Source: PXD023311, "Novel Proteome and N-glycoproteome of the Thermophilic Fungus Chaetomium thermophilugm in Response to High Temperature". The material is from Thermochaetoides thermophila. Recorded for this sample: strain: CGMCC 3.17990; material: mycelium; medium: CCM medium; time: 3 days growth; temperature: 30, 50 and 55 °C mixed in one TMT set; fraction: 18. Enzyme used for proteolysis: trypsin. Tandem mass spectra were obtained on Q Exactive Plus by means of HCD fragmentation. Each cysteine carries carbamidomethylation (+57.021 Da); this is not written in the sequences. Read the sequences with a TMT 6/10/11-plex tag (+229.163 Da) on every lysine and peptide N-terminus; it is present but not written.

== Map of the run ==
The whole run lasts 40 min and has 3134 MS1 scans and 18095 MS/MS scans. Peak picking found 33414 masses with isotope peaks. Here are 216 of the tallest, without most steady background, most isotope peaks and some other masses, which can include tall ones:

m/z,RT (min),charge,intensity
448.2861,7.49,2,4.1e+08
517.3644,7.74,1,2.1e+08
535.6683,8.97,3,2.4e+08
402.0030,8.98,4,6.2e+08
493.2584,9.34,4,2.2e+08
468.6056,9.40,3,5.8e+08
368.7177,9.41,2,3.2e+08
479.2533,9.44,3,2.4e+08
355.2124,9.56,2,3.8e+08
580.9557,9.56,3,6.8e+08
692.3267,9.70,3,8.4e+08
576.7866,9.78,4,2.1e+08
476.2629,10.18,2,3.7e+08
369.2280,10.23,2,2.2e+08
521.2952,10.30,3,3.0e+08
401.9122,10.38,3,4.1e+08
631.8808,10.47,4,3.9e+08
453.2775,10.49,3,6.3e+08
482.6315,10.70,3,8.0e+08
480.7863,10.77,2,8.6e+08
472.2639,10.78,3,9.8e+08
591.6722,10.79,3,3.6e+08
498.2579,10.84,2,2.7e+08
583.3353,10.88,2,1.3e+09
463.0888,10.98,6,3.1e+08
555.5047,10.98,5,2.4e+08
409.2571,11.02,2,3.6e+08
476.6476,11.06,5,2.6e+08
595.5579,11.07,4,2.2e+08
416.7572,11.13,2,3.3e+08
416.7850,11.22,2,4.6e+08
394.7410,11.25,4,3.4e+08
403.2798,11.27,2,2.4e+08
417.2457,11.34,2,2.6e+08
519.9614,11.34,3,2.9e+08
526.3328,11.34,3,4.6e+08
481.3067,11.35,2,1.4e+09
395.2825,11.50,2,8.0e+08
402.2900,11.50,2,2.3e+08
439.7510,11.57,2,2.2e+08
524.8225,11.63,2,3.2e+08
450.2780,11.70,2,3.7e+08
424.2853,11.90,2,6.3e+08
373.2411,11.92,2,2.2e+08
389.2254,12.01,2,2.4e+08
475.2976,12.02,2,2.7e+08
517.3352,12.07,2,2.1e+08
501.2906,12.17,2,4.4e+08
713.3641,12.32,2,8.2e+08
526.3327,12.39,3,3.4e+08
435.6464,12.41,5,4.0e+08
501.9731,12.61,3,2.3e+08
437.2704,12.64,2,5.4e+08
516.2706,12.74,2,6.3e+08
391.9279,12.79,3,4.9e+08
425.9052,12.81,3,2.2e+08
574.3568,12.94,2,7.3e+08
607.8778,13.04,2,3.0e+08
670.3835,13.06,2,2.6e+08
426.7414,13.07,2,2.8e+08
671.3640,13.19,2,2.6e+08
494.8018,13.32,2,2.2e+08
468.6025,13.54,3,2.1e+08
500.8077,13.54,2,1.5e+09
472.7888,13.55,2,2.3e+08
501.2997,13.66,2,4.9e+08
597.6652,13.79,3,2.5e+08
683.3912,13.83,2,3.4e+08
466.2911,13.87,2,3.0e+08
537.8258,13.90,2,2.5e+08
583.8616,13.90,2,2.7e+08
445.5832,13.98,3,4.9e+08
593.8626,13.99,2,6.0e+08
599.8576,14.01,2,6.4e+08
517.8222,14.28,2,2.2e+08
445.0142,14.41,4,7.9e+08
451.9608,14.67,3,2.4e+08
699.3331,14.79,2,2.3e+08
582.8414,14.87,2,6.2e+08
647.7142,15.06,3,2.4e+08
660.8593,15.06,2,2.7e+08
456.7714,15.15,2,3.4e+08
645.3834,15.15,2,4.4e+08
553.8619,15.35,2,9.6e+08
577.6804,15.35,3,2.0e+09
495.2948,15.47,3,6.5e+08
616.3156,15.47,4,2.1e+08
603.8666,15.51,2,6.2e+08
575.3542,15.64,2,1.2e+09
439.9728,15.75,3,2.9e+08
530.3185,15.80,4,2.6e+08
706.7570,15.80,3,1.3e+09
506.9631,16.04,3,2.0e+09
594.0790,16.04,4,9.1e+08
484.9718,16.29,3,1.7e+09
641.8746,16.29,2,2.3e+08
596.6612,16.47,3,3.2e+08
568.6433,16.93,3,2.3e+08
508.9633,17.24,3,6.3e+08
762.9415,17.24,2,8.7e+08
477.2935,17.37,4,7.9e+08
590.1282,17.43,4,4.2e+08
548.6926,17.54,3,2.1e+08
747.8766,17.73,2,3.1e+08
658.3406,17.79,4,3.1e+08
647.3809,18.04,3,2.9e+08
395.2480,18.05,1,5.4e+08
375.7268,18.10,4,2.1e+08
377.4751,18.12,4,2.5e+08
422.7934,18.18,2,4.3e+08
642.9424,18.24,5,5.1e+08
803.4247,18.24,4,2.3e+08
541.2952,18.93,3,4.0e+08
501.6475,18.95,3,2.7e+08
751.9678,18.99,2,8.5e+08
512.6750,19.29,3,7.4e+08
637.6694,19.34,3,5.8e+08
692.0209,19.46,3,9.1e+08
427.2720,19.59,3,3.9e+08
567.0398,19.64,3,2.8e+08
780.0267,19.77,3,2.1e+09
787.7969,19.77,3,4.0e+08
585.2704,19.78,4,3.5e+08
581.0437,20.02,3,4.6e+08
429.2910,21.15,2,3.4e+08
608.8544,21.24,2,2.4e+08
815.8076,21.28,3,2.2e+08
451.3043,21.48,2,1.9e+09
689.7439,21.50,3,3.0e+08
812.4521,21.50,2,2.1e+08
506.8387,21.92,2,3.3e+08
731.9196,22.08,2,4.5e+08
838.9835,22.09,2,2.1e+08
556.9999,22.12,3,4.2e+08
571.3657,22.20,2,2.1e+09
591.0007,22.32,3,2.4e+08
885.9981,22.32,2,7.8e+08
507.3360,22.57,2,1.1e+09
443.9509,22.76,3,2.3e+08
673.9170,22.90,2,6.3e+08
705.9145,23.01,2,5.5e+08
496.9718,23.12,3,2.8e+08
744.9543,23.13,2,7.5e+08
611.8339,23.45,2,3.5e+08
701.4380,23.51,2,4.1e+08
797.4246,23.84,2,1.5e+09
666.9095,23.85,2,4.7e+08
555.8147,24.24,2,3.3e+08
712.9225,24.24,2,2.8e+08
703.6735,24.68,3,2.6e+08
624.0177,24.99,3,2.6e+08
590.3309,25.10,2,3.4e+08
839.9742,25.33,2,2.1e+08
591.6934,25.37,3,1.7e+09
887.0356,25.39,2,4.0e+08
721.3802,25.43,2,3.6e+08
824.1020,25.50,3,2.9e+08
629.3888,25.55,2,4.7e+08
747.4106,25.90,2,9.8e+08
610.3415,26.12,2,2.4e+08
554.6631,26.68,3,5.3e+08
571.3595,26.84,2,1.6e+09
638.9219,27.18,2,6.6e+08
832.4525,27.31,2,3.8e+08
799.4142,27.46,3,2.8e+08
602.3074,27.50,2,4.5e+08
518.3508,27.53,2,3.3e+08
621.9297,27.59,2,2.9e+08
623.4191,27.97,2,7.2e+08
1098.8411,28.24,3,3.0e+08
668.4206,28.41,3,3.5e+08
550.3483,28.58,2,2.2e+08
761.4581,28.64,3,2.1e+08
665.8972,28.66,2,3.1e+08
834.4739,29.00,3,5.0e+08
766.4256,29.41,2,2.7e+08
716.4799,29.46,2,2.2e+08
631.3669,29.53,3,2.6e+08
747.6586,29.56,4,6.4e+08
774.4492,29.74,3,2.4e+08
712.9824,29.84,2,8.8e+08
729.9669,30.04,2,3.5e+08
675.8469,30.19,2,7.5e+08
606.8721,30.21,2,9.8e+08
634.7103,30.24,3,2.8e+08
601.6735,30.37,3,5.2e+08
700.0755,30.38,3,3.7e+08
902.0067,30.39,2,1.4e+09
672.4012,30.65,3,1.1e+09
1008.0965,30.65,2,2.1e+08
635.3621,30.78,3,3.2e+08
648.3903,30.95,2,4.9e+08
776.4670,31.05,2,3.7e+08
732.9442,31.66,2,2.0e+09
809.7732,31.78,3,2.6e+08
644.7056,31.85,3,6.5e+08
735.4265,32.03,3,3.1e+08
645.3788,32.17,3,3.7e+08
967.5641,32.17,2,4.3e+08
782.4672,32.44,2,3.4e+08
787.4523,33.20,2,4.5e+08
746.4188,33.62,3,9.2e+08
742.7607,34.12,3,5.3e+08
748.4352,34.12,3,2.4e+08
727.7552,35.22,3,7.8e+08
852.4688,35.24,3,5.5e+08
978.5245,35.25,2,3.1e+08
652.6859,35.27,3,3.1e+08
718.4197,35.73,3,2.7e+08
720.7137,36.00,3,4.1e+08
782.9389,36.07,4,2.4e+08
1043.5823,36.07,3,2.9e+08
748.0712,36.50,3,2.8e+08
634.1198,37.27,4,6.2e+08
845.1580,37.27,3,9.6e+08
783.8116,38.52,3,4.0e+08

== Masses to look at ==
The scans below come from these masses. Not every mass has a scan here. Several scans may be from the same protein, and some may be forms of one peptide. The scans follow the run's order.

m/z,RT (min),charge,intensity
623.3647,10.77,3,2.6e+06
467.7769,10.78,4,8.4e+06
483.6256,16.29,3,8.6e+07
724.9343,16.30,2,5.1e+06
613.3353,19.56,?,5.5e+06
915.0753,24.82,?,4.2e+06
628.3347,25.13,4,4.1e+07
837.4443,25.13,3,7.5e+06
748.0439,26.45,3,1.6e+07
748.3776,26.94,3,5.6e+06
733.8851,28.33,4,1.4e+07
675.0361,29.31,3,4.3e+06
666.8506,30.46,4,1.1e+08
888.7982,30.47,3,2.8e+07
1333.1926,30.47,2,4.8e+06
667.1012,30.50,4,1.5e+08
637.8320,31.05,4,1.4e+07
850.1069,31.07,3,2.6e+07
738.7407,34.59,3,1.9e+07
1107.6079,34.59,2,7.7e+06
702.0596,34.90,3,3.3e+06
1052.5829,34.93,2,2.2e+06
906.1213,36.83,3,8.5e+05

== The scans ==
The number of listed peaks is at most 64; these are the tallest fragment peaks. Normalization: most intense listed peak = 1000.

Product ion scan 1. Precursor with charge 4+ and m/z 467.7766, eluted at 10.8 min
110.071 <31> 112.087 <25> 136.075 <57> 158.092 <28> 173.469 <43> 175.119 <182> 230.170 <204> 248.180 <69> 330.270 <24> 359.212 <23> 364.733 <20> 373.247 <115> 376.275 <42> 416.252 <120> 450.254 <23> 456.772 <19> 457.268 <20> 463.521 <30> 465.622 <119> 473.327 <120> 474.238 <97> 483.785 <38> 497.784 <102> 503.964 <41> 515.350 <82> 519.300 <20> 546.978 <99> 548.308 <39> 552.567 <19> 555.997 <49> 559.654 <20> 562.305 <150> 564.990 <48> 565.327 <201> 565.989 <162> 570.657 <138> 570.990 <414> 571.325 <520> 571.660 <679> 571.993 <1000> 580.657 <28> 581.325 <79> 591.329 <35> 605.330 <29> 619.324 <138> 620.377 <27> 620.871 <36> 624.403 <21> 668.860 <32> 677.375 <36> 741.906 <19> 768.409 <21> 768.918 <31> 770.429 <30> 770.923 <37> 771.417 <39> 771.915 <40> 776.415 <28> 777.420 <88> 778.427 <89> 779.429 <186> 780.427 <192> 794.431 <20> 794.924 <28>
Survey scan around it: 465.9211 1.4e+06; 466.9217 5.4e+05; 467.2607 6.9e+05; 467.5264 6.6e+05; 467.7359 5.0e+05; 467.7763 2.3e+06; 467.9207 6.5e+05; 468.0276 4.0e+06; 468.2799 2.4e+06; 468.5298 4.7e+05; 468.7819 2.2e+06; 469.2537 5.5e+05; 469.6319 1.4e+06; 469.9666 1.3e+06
Proposed peptide: EDKYENVKR (confident)
Assigned peaks: 112.087 Imm-R-17, 136.075 Imm-Y, 158.092 y1-17, 175.119 y1, 230.170 cleaved tag, 359.212 b1, 364.733 y4-17^2, 373.247 y4^2, 416.252 b3^2, 463.521 parent-17^4, 465.622 y7^3, 474.238 b2, 497.784 b4^2, 503.964 y8^3, 515.350 y2-17, 519.300 y6^2, 562.305 b5^2, 565.327 b8^3, 619.324 b6^2, 668.860 b7^2

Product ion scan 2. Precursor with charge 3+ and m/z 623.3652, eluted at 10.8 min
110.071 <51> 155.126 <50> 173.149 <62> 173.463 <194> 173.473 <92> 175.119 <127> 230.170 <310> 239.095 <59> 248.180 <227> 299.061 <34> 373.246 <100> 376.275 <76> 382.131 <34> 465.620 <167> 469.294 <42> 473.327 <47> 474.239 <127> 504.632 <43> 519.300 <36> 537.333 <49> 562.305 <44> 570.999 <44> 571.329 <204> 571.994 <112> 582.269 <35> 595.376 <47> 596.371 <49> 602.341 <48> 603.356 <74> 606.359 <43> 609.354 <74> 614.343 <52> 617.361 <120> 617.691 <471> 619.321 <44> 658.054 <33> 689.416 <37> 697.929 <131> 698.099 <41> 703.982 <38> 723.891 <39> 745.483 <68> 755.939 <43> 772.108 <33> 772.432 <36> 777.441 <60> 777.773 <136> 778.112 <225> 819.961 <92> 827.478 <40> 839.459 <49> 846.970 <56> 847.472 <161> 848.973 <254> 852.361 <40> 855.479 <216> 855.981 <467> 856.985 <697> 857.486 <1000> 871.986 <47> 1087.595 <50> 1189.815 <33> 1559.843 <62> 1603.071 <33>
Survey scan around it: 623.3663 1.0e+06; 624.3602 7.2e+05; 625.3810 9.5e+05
Same neutral mass as scan 1, at another charge and at about the same time. The peaks in common include scan 1's b2, b5^2, b6^2, y1, y4^2, y6^2 and y7^3.
Proposed peptide: EDKYENVKR (probable)
Assigned peaks: 175.119 y1, 230.170 cleaved tag, 373.246 y4^2, 465.620 y7^3, 474.239 b2, 519.300 y6^2, 562.305 b5^2, 617.361 parent-18^3, 617.691 parent-17^3, 619.321 b6^2, 689.416 y7-17^2, 697.929 y7^2, 745.483 y4

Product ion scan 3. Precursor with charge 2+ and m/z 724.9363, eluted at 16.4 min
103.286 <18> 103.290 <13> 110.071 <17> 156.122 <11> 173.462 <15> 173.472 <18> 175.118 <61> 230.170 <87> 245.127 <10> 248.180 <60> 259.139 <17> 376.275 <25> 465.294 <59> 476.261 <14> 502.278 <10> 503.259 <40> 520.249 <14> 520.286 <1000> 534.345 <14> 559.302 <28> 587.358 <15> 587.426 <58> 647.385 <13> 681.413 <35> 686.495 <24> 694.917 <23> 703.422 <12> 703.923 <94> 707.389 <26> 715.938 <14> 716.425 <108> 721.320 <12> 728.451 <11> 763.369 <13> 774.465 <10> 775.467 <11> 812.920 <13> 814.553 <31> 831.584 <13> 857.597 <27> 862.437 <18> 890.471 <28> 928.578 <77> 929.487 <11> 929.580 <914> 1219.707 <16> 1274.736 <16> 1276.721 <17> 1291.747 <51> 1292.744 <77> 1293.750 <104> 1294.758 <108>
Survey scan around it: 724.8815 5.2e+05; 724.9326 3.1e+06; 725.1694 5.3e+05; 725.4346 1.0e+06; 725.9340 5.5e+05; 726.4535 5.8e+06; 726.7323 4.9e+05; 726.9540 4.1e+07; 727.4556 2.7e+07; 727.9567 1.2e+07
Proposed peptide: KVQDPFTR (confident)
Assigned peaks: 175.118 y1, 230.170 cleaved tag, 245.127 internal PF, 259.139 y2-17, 465.294 b4^2, 502.278 y4-18, 503.259 y4-17, 520.286 y4, 587.358 b6^2, 587.426 b1, 686.495 b2, 716.425 parent-17^2, 763.369 y6, 814.553 b3, 862.437 y7, 929.580 b4

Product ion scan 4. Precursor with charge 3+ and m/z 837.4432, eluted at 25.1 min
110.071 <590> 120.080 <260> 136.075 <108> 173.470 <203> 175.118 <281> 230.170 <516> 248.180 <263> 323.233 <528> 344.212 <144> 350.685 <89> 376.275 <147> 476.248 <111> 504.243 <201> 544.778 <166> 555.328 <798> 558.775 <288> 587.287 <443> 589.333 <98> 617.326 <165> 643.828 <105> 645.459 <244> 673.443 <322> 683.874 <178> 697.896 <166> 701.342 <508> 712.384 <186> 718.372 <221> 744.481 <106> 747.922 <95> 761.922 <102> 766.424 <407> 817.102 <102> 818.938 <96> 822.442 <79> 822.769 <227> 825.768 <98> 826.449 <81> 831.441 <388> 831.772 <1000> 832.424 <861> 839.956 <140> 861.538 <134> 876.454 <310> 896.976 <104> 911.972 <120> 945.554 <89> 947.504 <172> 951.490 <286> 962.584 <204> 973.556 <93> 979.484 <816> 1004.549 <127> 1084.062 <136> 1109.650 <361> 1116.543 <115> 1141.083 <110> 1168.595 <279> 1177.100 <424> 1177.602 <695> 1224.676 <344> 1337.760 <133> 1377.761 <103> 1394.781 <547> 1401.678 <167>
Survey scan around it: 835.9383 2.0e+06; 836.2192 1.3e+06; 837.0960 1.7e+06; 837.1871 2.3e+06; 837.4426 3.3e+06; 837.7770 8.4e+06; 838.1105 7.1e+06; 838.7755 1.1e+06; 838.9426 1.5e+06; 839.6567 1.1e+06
Proposed peptide: NCLTNFHGLDFTTDKLR (confident)
Assigned peaks: 110.071 Imm-H, 120.080 Imm-F, 175.118 y1, 230.170 cleaved tag, 323.233 y3^2, 344.212 b1, 476.248 a2, 504.243 b2, 555.328 y7^2, 558.775 b7^2, 587.287 b8^2, 589.333 a3, 617.326 b3, 643.828 b9^2, 645.459 y3, 697.896 y10^2, 701.342 b10^2, 718.372 b4, 766.424 y11^2, 831.441 parent-18^3, 831.772 parent-17^3, 832.424 b5, 839.956 y12^2, 861.538 y5, 896.976 y13^2, 945.554 y6-17, 947.504 y14^2, 951.490 a6, 962.584 y6, 979.484 b6, 1084.062 y16^2, 1109.650 y7, 1116.543 b7, 1224.676 y8, 1337.760 y9, 1377.761 y10-17, 1394.781 y10, 1401.678 b10

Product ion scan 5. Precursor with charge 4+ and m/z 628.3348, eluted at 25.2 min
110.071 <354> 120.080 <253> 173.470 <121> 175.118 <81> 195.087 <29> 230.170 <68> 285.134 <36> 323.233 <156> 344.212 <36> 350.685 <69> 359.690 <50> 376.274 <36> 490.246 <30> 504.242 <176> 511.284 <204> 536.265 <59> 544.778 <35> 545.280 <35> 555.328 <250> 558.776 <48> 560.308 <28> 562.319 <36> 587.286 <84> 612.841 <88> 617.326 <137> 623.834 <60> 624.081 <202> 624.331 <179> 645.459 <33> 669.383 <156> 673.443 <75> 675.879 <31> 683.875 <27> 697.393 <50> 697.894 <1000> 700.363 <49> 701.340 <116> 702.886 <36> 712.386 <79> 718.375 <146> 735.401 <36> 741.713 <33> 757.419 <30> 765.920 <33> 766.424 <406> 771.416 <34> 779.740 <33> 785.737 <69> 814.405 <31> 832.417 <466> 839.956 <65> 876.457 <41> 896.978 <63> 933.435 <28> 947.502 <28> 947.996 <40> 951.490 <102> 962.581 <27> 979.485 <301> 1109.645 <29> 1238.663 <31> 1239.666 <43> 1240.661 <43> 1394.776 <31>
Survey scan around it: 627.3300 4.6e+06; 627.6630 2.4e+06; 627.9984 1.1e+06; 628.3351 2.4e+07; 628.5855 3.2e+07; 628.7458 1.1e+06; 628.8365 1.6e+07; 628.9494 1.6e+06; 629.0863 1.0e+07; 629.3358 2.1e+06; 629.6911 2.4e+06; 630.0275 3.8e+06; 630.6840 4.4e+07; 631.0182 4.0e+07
The same neutral mass as scan 4, at another charge and at about the same time. The peaks in common include scan 4's y7, y7^2, y10, y10^2, y11^2, y12^2, y13^2 and y14^2.
Proposed peptide: NCLTNFHGLDFTTDKLR (confident)
Assigned peaks: 110.071 Imm-H, 120.080 Imm-F, 175.118 y1, 195.087 internal HG, 230.170 cleaved tag, 285.134 internal FH, 323.233 y3^2, 344.212 b1, 504.242 b2, 511.284 y11^3, 555.328 y7^2, 558.776 b7^2, 560.308 y12^3, 587.286 b8^2, 612.841 y8^2, 617.326 b3, 623.834 parent-18^4, 624.081 parent-17^4, 624.331 parent-17^4 M+1, 645.459 y3, 669.383 y9^2, 697.894 y10^2, 700.363 b4-18, 701.340 b10^2, 718.375 b4, 741.713 b15^3, 757.419 y11-18^2, 766.424 y11^2, 814.405 b5-18, 832.417 b5, 839.956 y12^2, 896.978 y13^2, 933.435 b14^2, 947.502 y14^2, 947.996 y14^2 M+1, 951.490 a6, 962.581 y6, 979.485 b6, 1109.645 y7, 1394.776 y10

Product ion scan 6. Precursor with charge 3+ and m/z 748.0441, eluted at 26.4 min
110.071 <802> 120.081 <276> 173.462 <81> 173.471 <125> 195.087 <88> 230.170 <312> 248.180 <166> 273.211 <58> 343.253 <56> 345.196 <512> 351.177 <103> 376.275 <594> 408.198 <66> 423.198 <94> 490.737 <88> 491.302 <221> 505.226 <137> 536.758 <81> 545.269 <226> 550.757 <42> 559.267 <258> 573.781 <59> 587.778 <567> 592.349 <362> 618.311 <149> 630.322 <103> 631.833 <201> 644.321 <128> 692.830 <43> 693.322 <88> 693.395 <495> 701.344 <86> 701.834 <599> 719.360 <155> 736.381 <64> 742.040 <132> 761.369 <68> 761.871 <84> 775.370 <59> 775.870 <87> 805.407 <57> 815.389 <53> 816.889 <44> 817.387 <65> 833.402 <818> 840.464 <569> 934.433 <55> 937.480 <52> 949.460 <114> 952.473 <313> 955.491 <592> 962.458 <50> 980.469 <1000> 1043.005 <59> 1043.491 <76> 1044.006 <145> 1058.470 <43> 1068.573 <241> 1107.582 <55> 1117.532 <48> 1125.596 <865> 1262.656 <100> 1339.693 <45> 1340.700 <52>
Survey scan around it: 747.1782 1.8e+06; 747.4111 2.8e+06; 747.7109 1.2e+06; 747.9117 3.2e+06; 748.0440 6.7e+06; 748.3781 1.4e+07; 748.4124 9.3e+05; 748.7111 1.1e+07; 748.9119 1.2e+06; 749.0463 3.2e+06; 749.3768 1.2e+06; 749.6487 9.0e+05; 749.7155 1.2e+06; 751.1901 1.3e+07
Proposed peptide: N[+0.9840]CLTNFHGLDFTTDK (confident)
Assigned peaks: 110.071 Imm-H, 120.081 Imm-F, 195.087 internal HG, 230.170 cleaved tag, 345.196 b1, 376.275 y1, 423.198 internal HGLD, 491.302 y2, 505.226 b2, 550.757 b7-17^2, 559.267 b7^2, 587.778 b8^2, 592.349 y3, 618.311 b3, 631.833 y9^2, 644.321 b9^2, 692.830 b10-18^2, 693.322 b10-17^2, 693.395 y4, 701.344 b4-18, 701.834 b10^2, 719.360 b4, 742.040 parent-18^3, 775.370 b11^2, 775.870 b11^2 M+1, 805.407 a5, 815.389 b5-18, 816.889 b12-18^2, 817.387 b12-18^2 M+1, 833.402 b5, 840.464 y5, 937.480 y6-18, 949.460 y14^2, 952.473 a6, 955.491 y6, 962.458 b6-18, 980.469 b6, 1068.573 y7, 1107.582 y8-18, 1117.532 b7, 1125.596 y8, 1262.656 y9

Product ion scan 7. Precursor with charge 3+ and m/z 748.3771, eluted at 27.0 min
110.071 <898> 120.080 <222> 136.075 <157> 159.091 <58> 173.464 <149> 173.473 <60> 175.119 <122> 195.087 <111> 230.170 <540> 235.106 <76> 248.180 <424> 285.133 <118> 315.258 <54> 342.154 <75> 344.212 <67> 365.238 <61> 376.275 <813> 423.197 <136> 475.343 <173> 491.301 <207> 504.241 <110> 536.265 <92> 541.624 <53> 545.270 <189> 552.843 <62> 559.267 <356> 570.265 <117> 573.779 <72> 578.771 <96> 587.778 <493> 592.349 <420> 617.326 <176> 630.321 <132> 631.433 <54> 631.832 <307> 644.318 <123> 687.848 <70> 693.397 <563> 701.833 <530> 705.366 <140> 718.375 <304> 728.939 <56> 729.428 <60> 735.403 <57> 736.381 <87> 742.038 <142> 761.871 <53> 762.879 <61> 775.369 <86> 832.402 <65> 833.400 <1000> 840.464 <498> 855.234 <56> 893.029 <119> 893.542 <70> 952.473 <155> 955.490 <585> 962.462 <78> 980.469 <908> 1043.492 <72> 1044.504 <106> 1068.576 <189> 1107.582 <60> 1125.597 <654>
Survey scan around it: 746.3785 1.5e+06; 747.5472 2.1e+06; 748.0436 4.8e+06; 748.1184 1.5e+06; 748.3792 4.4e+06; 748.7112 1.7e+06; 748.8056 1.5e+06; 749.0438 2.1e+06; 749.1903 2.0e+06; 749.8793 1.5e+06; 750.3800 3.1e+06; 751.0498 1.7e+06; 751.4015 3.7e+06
Proposed peptide: NCLTN[+0.9840]FHGLDFTTDK with an M+1 precursor (probable)
Assigned peaks: 110.071 Imm-H, 120.080 Imm-F, 195.087 internal HG, 230.170 cleaved tag, 285.133 internal FH, 342.154 internal FHG, 344.212 b1, 376.275 y1, 423.197 internal HGLD, 491.301 y2, 504.241 b2, 559.267 b7^2, 578.771 b8-18^2, 587.778 b8^2, 592.349 y3, 617.326 b3, 631.832 y9^2, 644.318 b9^2, 693.397 y4, 701.833 b10^2, 705.366 y10^2, 718.375 b4, 742.038 parent-18^3, 762.879 y11^2, 775.369 b11^2, 833.400 b5, 840.464 y5, 952.473 a6, 955.490 y6, 962.462 b6-18, 980.469 b6, 1068.576 y7, 1107.582 y8-18, 1125.597 y8

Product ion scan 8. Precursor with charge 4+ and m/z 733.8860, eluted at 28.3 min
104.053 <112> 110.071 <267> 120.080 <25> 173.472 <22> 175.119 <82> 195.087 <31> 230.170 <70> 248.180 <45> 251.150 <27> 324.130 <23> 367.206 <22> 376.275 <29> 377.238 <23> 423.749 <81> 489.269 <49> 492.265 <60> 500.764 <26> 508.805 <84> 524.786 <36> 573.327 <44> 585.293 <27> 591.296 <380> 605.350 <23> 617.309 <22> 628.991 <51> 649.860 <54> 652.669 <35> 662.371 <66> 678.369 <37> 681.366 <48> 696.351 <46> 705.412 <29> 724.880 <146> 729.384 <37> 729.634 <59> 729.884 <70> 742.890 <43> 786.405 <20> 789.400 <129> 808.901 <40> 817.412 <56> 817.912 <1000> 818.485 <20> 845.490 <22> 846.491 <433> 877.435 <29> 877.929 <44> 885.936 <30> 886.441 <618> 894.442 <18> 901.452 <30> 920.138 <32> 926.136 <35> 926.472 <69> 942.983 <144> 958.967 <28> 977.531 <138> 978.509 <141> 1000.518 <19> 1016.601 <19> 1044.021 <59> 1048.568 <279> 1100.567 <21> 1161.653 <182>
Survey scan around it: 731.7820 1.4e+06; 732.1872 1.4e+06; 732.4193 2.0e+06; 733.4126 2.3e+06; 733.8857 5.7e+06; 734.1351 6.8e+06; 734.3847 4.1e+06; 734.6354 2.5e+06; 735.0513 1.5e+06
Proposed peptide: FDLGALMALHGESSEEAGQKVER (confident)
Assigned peaks: 104.053 Imm-M, 110.071 Imm-H, 120.080 Imm-F, 175.119 y1, 195.087 internal HG, 230.170 cleaved tag, 251.150 internal LH, 324.130 internal HGE, 377.238 b1, 492.265 b2, 508.805 y7^2, 573.327 y8^2, 591.296 y14^3, 605.350 b3, 628.991 y15^3, 649.860 b10^2, 652.669 y16^3, 662.371 b4, 678.369 b11^2, 681.366 y10^2, 696.351 y17^3, 724.880 y11^2, 729.384 parent-18^4, 729.634 parent-17^4, 729.884 parent-17^4 M+1, 742.890 b12^2, 786.405 b13^2, 789.400 y12^2, 808.901 y13-18^2, 817.912 y13^2, 846.491 b6, 877.435 y14-18^2, 877.929 y14-17^2, 886.441 y14^2, 894.442 b15^2, 920.138 b22^3, 942.983 y15^2, 958.967 b16^2, 977.531 b7, 978.509 y16^2, 1016.601 y7, 1044.021 y17^2, 1048.568 b8, 1100.567 y18^2, 1161.653 b9

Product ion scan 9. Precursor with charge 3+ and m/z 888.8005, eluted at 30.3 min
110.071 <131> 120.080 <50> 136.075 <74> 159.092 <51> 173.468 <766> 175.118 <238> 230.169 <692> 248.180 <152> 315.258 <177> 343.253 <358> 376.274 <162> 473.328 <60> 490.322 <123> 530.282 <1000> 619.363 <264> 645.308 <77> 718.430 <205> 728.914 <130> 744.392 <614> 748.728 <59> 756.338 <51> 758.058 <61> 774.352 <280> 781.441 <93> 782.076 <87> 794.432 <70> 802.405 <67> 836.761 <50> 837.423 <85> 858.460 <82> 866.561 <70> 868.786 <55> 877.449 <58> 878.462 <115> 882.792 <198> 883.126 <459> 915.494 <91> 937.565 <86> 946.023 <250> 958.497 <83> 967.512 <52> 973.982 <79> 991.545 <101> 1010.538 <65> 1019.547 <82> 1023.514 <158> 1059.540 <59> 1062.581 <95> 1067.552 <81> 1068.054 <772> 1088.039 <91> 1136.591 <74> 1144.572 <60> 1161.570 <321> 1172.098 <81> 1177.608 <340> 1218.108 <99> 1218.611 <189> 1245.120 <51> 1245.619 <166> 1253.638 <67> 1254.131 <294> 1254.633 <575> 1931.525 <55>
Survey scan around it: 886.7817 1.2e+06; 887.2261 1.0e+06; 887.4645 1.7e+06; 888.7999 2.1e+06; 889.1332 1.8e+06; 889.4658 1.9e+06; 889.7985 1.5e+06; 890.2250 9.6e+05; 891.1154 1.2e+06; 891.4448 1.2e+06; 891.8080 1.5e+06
Proposed peptide: IFEVCLADLQKDEDHAFR (confident)
Assigned peaks: 110.071 Imm-H, 120.080 Imm-F, 175.118 y1, 230.169 cleaved tag, 315.258 a1, 343.253 b1, 490.322 b2, 530.282 y4, 619.363 b3, 645.308 y5, 718.430 b4, 744.392 y10^2, 756.338 y6-18, 774.352 y6, 837.423 y12^2, 878.462 b5, 882.792 parent-18^3, 883.126 parent-17^3, 946.023 b12^2, 973.982 y14^2, 991.545 b6, 1010.538 b13^2, 1023.514 y15^2, 1059.540 b14-17^2, 1062.581 b7, 1068.054 b14^2, 1088.039 y16^2, 1136.591 b15^2, 1161.570 y17^2, 1172.098 b16^2, 1177.608 b8

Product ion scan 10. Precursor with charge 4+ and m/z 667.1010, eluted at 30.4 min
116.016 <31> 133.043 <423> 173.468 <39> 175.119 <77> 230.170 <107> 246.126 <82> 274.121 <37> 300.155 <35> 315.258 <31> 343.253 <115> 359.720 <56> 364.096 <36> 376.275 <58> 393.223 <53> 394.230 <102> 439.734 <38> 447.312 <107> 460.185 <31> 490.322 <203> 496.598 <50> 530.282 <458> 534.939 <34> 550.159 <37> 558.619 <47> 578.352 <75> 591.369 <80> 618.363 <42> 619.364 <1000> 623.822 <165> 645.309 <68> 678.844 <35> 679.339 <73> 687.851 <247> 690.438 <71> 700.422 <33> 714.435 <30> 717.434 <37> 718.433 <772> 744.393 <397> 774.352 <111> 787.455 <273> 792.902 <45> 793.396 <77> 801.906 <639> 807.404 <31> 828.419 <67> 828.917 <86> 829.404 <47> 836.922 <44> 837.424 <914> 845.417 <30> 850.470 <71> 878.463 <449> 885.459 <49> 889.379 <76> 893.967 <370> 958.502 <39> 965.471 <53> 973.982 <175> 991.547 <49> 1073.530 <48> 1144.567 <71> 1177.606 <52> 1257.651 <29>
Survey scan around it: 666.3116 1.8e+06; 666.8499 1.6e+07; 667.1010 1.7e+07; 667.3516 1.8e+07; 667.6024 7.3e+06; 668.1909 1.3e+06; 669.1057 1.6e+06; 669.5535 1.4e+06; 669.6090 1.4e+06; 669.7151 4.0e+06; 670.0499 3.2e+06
Proposed peptide: IFEVCLADLQKDEDHAFR with an M+1 precursor (confident)
Assigned peaks: 133.043 Imm-C(cam), 175.119 y1, 230.170 cleaved tag, 246.126 internal CL-28, 274.121 internal CL, 300.155 internal LAD, 315.258 a1, 343.253 b1, 393.223 y3, 460.185 internal CLAD, 490.322 b2, 496.598 y10^3, 530.282 y4, 534.939 y11^3, 558.619 y12^3, 591.369 a3, 619.364 b3, 623.822 y8^2, 645.309 y5, 678.844 y9-18^2, 679.339 y9-17^2, 687.851 y9^2, 690.438 a4, 700.422 b4-18, 714.435 internal DLQK, 718.433 b4, 744.393 y10^2, 774.352 y6, 792.902 y11-18^2, 793.396 y11-17^2, 801.906 y11^2, 828.419 y12-18^2, 828.917 y12-17^2, 837.424 y12^2, 850.470 a5, 878.463 b5, 885.459 y13-17^2, 889.379 y7, 893.967 y13^2, 965.471 y14-17^2, 973.982 y14^2, 991.547 b6, 1177.606 b8

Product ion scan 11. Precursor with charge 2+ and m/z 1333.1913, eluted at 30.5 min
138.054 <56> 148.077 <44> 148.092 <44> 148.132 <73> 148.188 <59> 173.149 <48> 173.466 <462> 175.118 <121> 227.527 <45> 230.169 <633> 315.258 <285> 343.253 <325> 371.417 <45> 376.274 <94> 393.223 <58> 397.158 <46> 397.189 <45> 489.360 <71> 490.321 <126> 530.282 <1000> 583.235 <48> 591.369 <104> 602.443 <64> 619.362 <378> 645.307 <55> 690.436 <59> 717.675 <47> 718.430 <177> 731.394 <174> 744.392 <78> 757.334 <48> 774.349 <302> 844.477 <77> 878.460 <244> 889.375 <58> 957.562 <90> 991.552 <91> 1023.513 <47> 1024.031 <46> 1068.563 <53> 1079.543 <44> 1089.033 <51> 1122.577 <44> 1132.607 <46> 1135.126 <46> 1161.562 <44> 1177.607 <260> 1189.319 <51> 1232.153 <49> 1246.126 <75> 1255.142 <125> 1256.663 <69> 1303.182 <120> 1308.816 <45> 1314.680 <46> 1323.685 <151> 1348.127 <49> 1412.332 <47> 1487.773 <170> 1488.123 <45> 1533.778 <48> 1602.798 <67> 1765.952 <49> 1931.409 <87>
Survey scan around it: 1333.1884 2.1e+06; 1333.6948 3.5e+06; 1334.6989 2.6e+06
Proposed peptide: IFEVCLADLQKDEDHAFR with an M+1 precursor (confident)
Assigned peaks: 175.118 y1, 230.169 cleaved tag, 315.258 a1, 343.253 b1, 393.223 y3, 490.321 b2, 530.282 y4, 591.369 a3, 619.362 b3, 645.307 y5, 690.436 a4, 718.430 b4, 744.392 y10^2, 774.349 y6, 878.460 b5, 889.375 y7, 991.552 b6, 1023.513 y15^2, 1161.562 y17^2, 1177.607 b8, 1323.685 parent-18^2, 1487.773 y10, 1602.798 y11

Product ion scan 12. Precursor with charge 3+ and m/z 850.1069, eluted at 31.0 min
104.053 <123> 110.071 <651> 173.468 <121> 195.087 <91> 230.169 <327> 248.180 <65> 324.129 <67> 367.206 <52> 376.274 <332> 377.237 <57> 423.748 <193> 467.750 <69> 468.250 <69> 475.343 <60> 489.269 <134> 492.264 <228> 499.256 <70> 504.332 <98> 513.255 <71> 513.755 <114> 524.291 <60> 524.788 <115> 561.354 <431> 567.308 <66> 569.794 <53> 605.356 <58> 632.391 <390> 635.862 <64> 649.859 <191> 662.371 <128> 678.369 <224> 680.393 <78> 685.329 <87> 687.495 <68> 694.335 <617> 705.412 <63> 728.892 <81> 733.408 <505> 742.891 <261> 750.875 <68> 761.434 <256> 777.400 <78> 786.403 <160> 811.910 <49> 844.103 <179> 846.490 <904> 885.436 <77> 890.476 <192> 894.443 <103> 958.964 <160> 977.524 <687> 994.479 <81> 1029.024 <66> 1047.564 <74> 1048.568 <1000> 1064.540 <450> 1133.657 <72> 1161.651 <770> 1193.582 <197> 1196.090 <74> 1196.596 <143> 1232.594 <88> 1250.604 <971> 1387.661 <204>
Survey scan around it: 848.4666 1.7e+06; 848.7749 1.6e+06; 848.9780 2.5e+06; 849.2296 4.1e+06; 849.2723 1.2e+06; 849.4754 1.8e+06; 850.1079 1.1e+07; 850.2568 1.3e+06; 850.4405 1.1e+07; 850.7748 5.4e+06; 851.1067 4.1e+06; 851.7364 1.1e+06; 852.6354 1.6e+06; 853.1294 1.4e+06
Against scan 8, the neutral mass is about 384.22 Da lighter. Recurring here: that scan's b8, b9, b10^2, b11^2, b12^2, b13^2, b15^2 and b16^2. Moved by the same mass, divided by the ion's charge: that scan's y7 to 632.391 (y4 here), y14^2 to 694.335 (y11^2 here), y15^2 to 750.875 (y12^2 here).
Proposed peptide: FDLGALMALHGESSEEAGQK (confident)
Assigned peaks: 104.053 Imm-M, 110.071 Imm-H, 195.087 internal HG, 230.169 cleaved tag, 324.129 internal HGE, 376.274 y1, 377.237 b1, 492.264 b2, 504.332 y2, 561.354 y3, 632.391 y4, 649.859 b10^2, 662.371 b4, 678.369 b11^2, 685.329 y11-18^2, 694.335 y11^2, 705.412 a5, 733.408 b5, 742.891 b12^2, 750.875 y12^2, 761.434 y5, 777.400 b13-18^2, 786.403 b13^2, 844.103 parent-18^3, 846.490 b6, 885.436 b15-18^2, 890.476 y6, 894.443 b15^2, 958.964 b16^2, 977.524 b7, 994.479 b17^2, 1029.024 y18^2, 1048.568 b8, 1064.540 y8, 1133.657 a9, 1161.651 b9, 1193.582 y9, 1232.594 y10-18, 1250.604 y10, 1387.661 y11

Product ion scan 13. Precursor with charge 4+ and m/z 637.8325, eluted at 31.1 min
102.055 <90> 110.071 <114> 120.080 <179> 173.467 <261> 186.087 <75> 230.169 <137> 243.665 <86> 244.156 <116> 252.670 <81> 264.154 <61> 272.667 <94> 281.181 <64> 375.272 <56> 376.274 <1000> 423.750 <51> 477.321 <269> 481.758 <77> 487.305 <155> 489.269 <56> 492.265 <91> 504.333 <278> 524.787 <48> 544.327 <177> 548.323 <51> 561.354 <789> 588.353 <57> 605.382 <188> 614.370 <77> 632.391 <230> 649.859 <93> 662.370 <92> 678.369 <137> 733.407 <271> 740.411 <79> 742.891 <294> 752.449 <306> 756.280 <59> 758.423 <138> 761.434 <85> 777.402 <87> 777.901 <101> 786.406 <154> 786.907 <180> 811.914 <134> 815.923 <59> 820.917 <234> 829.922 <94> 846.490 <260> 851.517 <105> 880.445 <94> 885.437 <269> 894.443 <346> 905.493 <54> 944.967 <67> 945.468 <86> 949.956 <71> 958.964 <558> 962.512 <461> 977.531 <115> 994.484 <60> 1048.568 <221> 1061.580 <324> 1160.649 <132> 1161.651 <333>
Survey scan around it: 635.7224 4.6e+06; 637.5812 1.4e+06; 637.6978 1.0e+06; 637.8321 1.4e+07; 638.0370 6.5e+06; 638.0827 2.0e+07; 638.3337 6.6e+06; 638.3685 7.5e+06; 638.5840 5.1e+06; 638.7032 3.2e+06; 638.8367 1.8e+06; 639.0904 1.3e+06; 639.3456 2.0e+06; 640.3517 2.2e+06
Same neutral mass as scan 12, at another charge and at about the same time. Recurring here: that scan's b15^2, b16^2, b17^2, y1, y2, y3, y4 and y5.
Proposed peptide: FDLGALMALHGESSEEAGQK (confident)
Assigned peaks: 102.055 Imm-E, 110.071 Imm-H, 120.080 Imm-F, 186.087 internal GQ, 230.169 cleaved tag, 244.156 y2-17^2, 252.670 y2^2, 272.667 y3-17^2, 281.181 y3^2, 376.274 y1, 487.305 y2-17, 492.265 b2, 504.333 y2, 544.327 y3-17, 561.354 y3, 632.391 y4, 649.859 b10^2, 662.370 b4, 678.369 b11^2, 733.407 b5, 742.891 b12^2, 761.434 y5, 777.402 b13-18^2, 777.901 b13-18^2 M+1, 786.406 b13^2, 786.907 b13^2 M+1, 820.917 b14-18^2, 829.922 b14^2, 846.490 b6, 885.437 b15-18^2, 894.443 b15^2, 949.956 b16-18^2, 958.964 b16^2, 977.531 b7, 994.484 b17^2, 1048.568 b8, 1161.651 b9

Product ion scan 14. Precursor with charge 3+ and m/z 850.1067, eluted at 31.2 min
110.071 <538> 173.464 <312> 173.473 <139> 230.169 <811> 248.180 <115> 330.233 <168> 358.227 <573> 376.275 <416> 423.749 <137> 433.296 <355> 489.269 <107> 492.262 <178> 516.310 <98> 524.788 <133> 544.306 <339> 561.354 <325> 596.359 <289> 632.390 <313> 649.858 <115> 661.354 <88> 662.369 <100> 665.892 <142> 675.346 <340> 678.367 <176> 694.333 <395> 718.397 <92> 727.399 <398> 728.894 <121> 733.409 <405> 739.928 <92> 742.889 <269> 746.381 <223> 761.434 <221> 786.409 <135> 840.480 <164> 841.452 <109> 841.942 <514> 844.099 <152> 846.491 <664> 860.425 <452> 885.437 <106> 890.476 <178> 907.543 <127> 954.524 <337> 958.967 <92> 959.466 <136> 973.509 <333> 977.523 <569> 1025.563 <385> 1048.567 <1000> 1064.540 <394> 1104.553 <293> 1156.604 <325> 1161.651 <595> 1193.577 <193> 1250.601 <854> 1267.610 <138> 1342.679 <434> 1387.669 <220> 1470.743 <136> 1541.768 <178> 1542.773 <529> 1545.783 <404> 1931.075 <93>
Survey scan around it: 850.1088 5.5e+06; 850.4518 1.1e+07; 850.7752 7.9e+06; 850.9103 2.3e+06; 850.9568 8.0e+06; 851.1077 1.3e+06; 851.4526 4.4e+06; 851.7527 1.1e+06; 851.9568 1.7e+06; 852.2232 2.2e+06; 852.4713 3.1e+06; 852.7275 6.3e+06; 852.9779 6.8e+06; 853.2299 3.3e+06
The same precursor as scan 12 and at about the same time. Recurring here: scan 12's y4, y5, y6, y8, y9, y10, y11 and y11^2.
Proposed peptide: FDLGALMALHGESSEEAGQK (confident)
Assigned peaks: 110.071 Imm-H, 230.169 cleaved tag, 376.275 y1, 492.262 b2, 561.354 y3, 632.390 y4, 649.858 b10^2, 662.369 b4, 678.367 b11^2, 694.333 y11^2, 733.409 b5, 742.889 b12^2, 761.434 y5, 786.409 b13^2, 844.099 parent-18^3, 846.491 b6, 885.437 b15-18^2, 890.476 y6, 958.967 b16^2, 959.466 b16^2 M+1, 977.523 b7, 1048.567 b8, 1064.540 y8, 1161.651 b9, 1193.577 y9, 1250.601 y10, 1387.669 y11

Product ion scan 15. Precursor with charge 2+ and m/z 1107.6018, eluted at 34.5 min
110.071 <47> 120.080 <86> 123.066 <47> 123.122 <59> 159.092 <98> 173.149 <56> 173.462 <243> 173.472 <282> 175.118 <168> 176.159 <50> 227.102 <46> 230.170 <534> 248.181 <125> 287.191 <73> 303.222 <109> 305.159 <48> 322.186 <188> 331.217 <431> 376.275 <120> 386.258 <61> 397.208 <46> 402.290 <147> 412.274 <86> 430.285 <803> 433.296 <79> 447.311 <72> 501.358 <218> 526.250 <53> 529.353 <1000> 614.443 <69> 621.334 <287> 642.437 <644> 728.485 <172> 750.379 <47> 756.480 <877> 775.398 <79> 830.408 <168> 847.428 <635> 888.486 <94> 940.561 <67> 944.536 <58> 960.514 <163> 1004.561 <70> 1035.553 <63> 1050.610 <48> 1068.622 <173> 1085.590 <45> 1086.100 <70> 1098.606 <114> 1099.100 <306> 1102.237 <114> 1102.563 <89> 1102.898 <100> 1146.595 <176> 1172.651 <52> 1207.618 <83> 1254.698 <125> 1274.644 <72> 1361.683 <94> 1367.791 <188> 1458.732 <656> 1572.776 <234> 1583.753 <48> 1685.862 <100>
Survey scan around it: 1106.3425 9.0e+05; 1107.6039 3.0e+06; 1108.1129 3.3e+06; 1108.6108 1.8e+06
Proposed peptide: TVVLNPSQWLPEGLEFR (probable)
Assigned peaks: 120.080 Imm-F, 159.092 Imm-W, 175.118 y1, 227.102 internal PE, 230.170 cleaved tag, 303.222 a1, 305.159 y2-17, 322.186 y2, 331.217 b1, 397.208 internal LPEG, 402.290 a2, 412.274 b2-18, 430.285 b2, 501.358 a3, 526.250 internal PEGLE, 529.353 b3, 614.443 a4, 621.334 y5, 642.437 b4, 728.485 a5, 750.379 y6, 756.480 b5, 830.408 y7-17, 847.428 y7, 940.561 b7, 960.514 y8, 1050.610 b8-18, 1068.622 b8, 1098.606 parent-18^2, 1099.100 parent-17^2, 1146.595 y9, 1254.698 b9, 1274.644 y10, 1361.683 y11, 1367.791 b10, 1458.732 y12, 1572.776 y13, 1685.862 y14

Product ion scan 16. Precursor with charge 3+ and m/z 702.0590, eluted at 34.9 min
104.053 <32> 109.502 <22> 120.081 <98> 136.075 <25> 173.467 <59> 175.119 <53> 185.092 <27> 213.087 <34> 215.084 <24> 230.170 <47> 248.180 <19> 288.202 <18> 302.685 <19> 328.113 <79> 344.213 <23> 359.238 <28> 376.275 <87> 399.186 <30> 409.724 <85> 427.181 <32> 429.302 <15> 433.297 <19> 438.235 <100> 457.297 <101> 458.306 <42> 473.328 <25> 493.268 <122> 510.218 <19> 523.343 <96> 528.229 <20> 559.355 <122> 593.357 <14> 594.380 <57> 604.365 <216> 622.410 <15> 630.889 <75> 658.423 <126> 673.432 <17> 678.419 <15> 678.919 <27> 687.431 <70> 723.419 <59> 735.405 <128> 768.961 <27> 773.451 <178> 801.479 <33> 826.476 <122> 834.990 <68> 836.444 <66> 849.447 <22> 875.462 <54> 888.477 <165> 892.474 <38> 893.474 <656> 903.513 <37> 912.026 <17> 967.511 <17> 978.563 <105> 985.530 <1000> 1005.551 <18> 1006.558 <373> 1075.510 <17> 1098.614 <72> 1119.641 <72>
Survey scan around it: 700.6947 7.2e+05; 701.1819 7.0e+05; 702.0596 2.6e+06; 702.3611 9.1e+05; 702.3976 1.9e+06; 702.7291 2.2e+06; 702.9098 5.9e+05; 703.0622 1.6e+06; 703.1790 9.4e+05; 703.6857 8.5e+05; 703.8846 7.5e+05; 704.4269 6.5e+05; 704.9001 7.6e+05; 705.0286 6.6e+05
Proposed peptide: NLFMTGLLPDDVTVALR (confident)
Assigned peaks: 104.053 Imm-M, 120.081 Imm-F, 175.119 y1, 185.092 internal PD-28, 213.087 internal PD, 230.170 cleaved tag, 288.202 y2, 328.113 internal PDD, 344.213 b1, 359.238 y3, 427.181 internal PDDV, 429.302 a2, 457.297 b2, 458.306 y4, 493.268 y9^2, 528.229 internal PDDVT, 559.355 y5, 604.365 b3, 658.423 y6, 735.405 b4, 773.451 y7, 875.462 b6-18, 888.477 y8, 893.474 b6, 967.511 y9-18, 978.563 a7, 985.530 y9, 1006.558 b7, 1098.614 y10, 1119.641 b8

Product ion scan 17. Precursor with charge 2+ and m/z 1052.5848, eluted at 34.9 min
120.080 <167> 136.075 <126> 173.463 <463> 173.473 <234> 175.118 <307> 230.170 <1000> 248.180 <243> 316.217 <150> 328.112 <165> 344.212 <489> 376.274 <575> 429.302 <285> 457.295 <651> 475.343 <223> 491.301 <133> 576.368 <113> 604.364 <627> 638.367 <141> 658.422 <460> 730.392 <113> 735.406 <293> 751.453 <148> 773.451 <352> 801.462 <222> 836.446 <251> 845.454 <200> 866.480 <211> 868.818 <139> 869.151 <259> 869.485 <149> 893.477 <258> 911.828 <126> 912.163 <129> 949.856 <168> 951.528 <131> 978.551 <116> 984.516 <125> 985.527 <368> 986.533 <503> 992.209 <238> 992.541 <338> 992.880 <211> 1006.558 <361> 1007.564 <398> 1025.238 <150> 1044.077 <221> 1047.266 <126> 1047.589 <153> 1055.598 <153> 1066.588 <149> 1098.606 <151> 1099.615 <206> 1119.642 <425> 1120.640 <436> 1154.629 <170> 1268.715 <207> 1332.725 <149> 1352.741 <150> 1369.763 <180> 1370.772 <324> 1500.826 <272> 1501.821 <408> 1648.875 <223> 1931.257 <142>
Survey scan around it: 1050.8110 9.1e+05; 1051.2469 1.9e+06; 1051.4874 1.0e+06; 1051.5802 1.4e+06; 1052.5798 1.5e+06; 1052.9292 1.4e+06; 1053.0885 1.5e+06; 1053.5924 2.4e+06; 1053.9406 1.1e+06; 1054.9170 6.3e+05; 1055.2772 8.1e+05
Same neutral mass as scan 16, in a different charge state and at about the same time. Recurring here: that scan's b6, b7, b8, y1, y6, y7, y9 and y10.
Proposed peptide: NLFMTGLLPDDVTVALR (confident)
Assigned peaks: 120.080 Imm-F, 175.118 y1, 230.170 cleaved tag, 316.217 a1, 328.112 internal PDD, 344.212 b1, 429.302 a2, 457.295 b2, 576.368 a3, 604.364 b3, 658.422 y6, 735.406 b4, 773.451 y7, 836.446 b5, 893.477 b6, 985.527 y9, 1006.558 b7, 1007.564 b7 M+1, 1044.077 parent-17^2, 1098.606 y10, 1099.615 y10 M+1, 1119.642 b8, 1120.640 b8 M+1, 1268.715 y12, 1352.741 y13-17, 1369.763 y13

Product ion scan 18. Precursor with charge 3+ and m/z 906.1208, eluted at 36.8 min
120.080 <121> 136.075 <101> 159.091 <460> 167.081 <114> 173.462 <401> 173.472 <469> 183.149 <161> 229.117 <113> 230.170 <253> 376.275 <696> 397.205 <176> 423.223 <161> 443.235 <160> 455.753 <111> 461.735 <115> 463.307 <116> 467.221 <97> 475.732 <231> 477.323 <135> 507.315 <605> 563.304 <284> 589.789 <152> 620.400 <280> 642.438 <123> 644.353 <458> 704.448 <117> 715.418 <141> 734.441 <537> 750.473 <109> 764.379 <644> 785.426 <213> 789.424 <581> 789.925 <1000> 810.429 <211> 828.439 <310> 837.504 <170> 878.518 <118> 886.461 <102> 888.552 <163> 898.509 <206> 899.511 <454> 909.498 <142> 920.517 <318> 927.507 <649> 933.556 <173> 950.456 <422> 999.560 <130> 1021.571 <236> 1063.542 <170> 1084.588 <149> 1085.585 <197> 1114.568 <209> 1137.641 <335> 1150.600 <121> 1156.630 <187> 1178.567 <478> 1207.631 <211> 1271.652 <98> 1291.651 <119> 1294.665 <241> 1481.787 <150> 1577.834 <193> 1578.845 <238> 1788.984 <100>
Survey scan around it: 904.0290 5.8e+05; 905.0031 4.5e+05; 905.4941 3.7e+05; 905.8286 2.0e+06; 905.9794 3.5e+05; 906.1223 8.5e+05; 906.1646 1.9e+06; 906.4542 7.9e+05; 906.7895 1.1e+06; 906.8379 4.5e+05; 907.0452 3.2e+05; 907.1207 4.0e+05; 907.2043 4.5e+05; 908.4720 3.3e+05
Proposed peptide: M[+15.9949]SVSNWIDLMSGETWNLMK (confident)
Assigned peaks: 159.091 Imm-W, 230.170 cleaved tag, 376.275 y1, 507.315 y2, 563.304 b3, 620.400 y3, 734.441 y4, 764.379 b5, 886.461 b6-64, 920.517 y5, 950.456 b6, 1021.571 y6, 1063.542 b7, 1114.568 b8-64, 1150.600 y7, 1178.567 b8, 1207.631 y8, 1291.651 b9, 1294.665 y9
Likely co-fragmented peptide: VSNNPSVPLPPLDAWLSALAGPNR, charge 3, m/z 905.50; its peaks: 443.235 y4, 644.353 b4, 785.426 y8, 828.439 b6, 898.509 y9, 927.507 b7, 1084.588 y10, 1137.641 b9, 1577.834 y15

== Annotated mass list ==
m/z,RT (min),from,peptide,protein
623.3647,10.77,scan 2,EDKYENVKR,Uncharacterized protein (G0S439)
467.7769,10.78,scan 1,EDKYENVKR,Uncharacterized protein (G0S439)
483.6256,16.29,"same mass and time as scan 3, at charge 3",KVQDPFTR,RPS1
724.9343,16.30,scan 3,KVQDPFTR,RPS1
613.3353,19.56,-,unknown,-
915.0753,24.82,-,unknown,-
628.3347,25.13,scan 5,NCLTNFHGLDFTTDKLR,RPS1
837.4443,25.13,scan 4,NCLTNFHGLDFTTDKLR,RPS1
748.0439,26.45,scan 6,N[+0.9840]CLTNFHGLDFTTDK,RPS1
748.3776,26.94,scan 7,NCLTN[+0.9840]FHGLDFTTDK with an M+1 precursor,RPS1
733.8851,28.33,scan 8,FDLGALMALHGESSEEAGQKVER,RPS1
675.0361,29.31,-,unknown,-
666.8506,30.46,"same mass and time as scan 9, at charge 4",IFEVCLADLQKDEDHAFR,RPS1
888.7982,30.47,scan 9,IFEVCLADLQKDEDHAFR,RPS1
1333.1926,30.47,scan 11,IFEVCLADLQKDEDHAFR with an M+1 precursor,RPS1
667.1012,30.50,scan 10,IFEVCLADLQKDEDHAFR with an M+1 precursor,RPS1
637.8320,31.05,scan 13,FDLGALMALHGESSEEAGQK,RPS1
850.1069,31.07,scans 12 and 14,FDLGALMALHGESSEEAGQK,RPS1
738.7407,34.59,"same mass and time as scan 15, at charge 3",TVVLNPSQWLPEGLEFR,Vacuolar protein sorting-associated protein 74 (G0S2I8)
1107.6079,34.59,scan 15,TVVLNPSQWLPEGLEFR,Vacuolar protein sorting-associated protein 74 (G0S2I8)
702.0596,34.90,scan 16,NLFMTGLLPDDVTVALR,Uncharacterized protein (G0S439)
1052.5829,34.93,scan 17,NLFMTGLLPDDVTVALR,Uncharacterized protein (G0S439)
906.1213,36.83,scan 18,M[+15.9949]SVSNWIDLMSGETWNLMK,Vacuolar protein sorting-associated protein 74 (G0S2I8)

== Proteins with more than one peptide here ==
- Scans 1, 2, 16 and 17: 2 peptides of Uncharacterized protein (CTHT_0022450, G0S439, Chaetomium thermophilum). These scans cover residues 238-263 of its 289 residues.
- Scans 3, 4, 5, 6, 7, 8, 9, 10, 11, 12, 13 and 14: 6 peptides of Small ribosomal subunit protein eS1 (RPS1, G0S7T8, Chaetomium thermophilum). These scans cover residues 19-26, 65-82, 95-111 and 223-245 of its 255 residues.
- Scans 15 and 18: 2 peptides of Vacuolar protein sorting-associated protein 74 (CTHT_0017380, G0S2I8, Chaetomium thermophilum). These scans cover residues 160-178 and 238-254 of its 350 residues.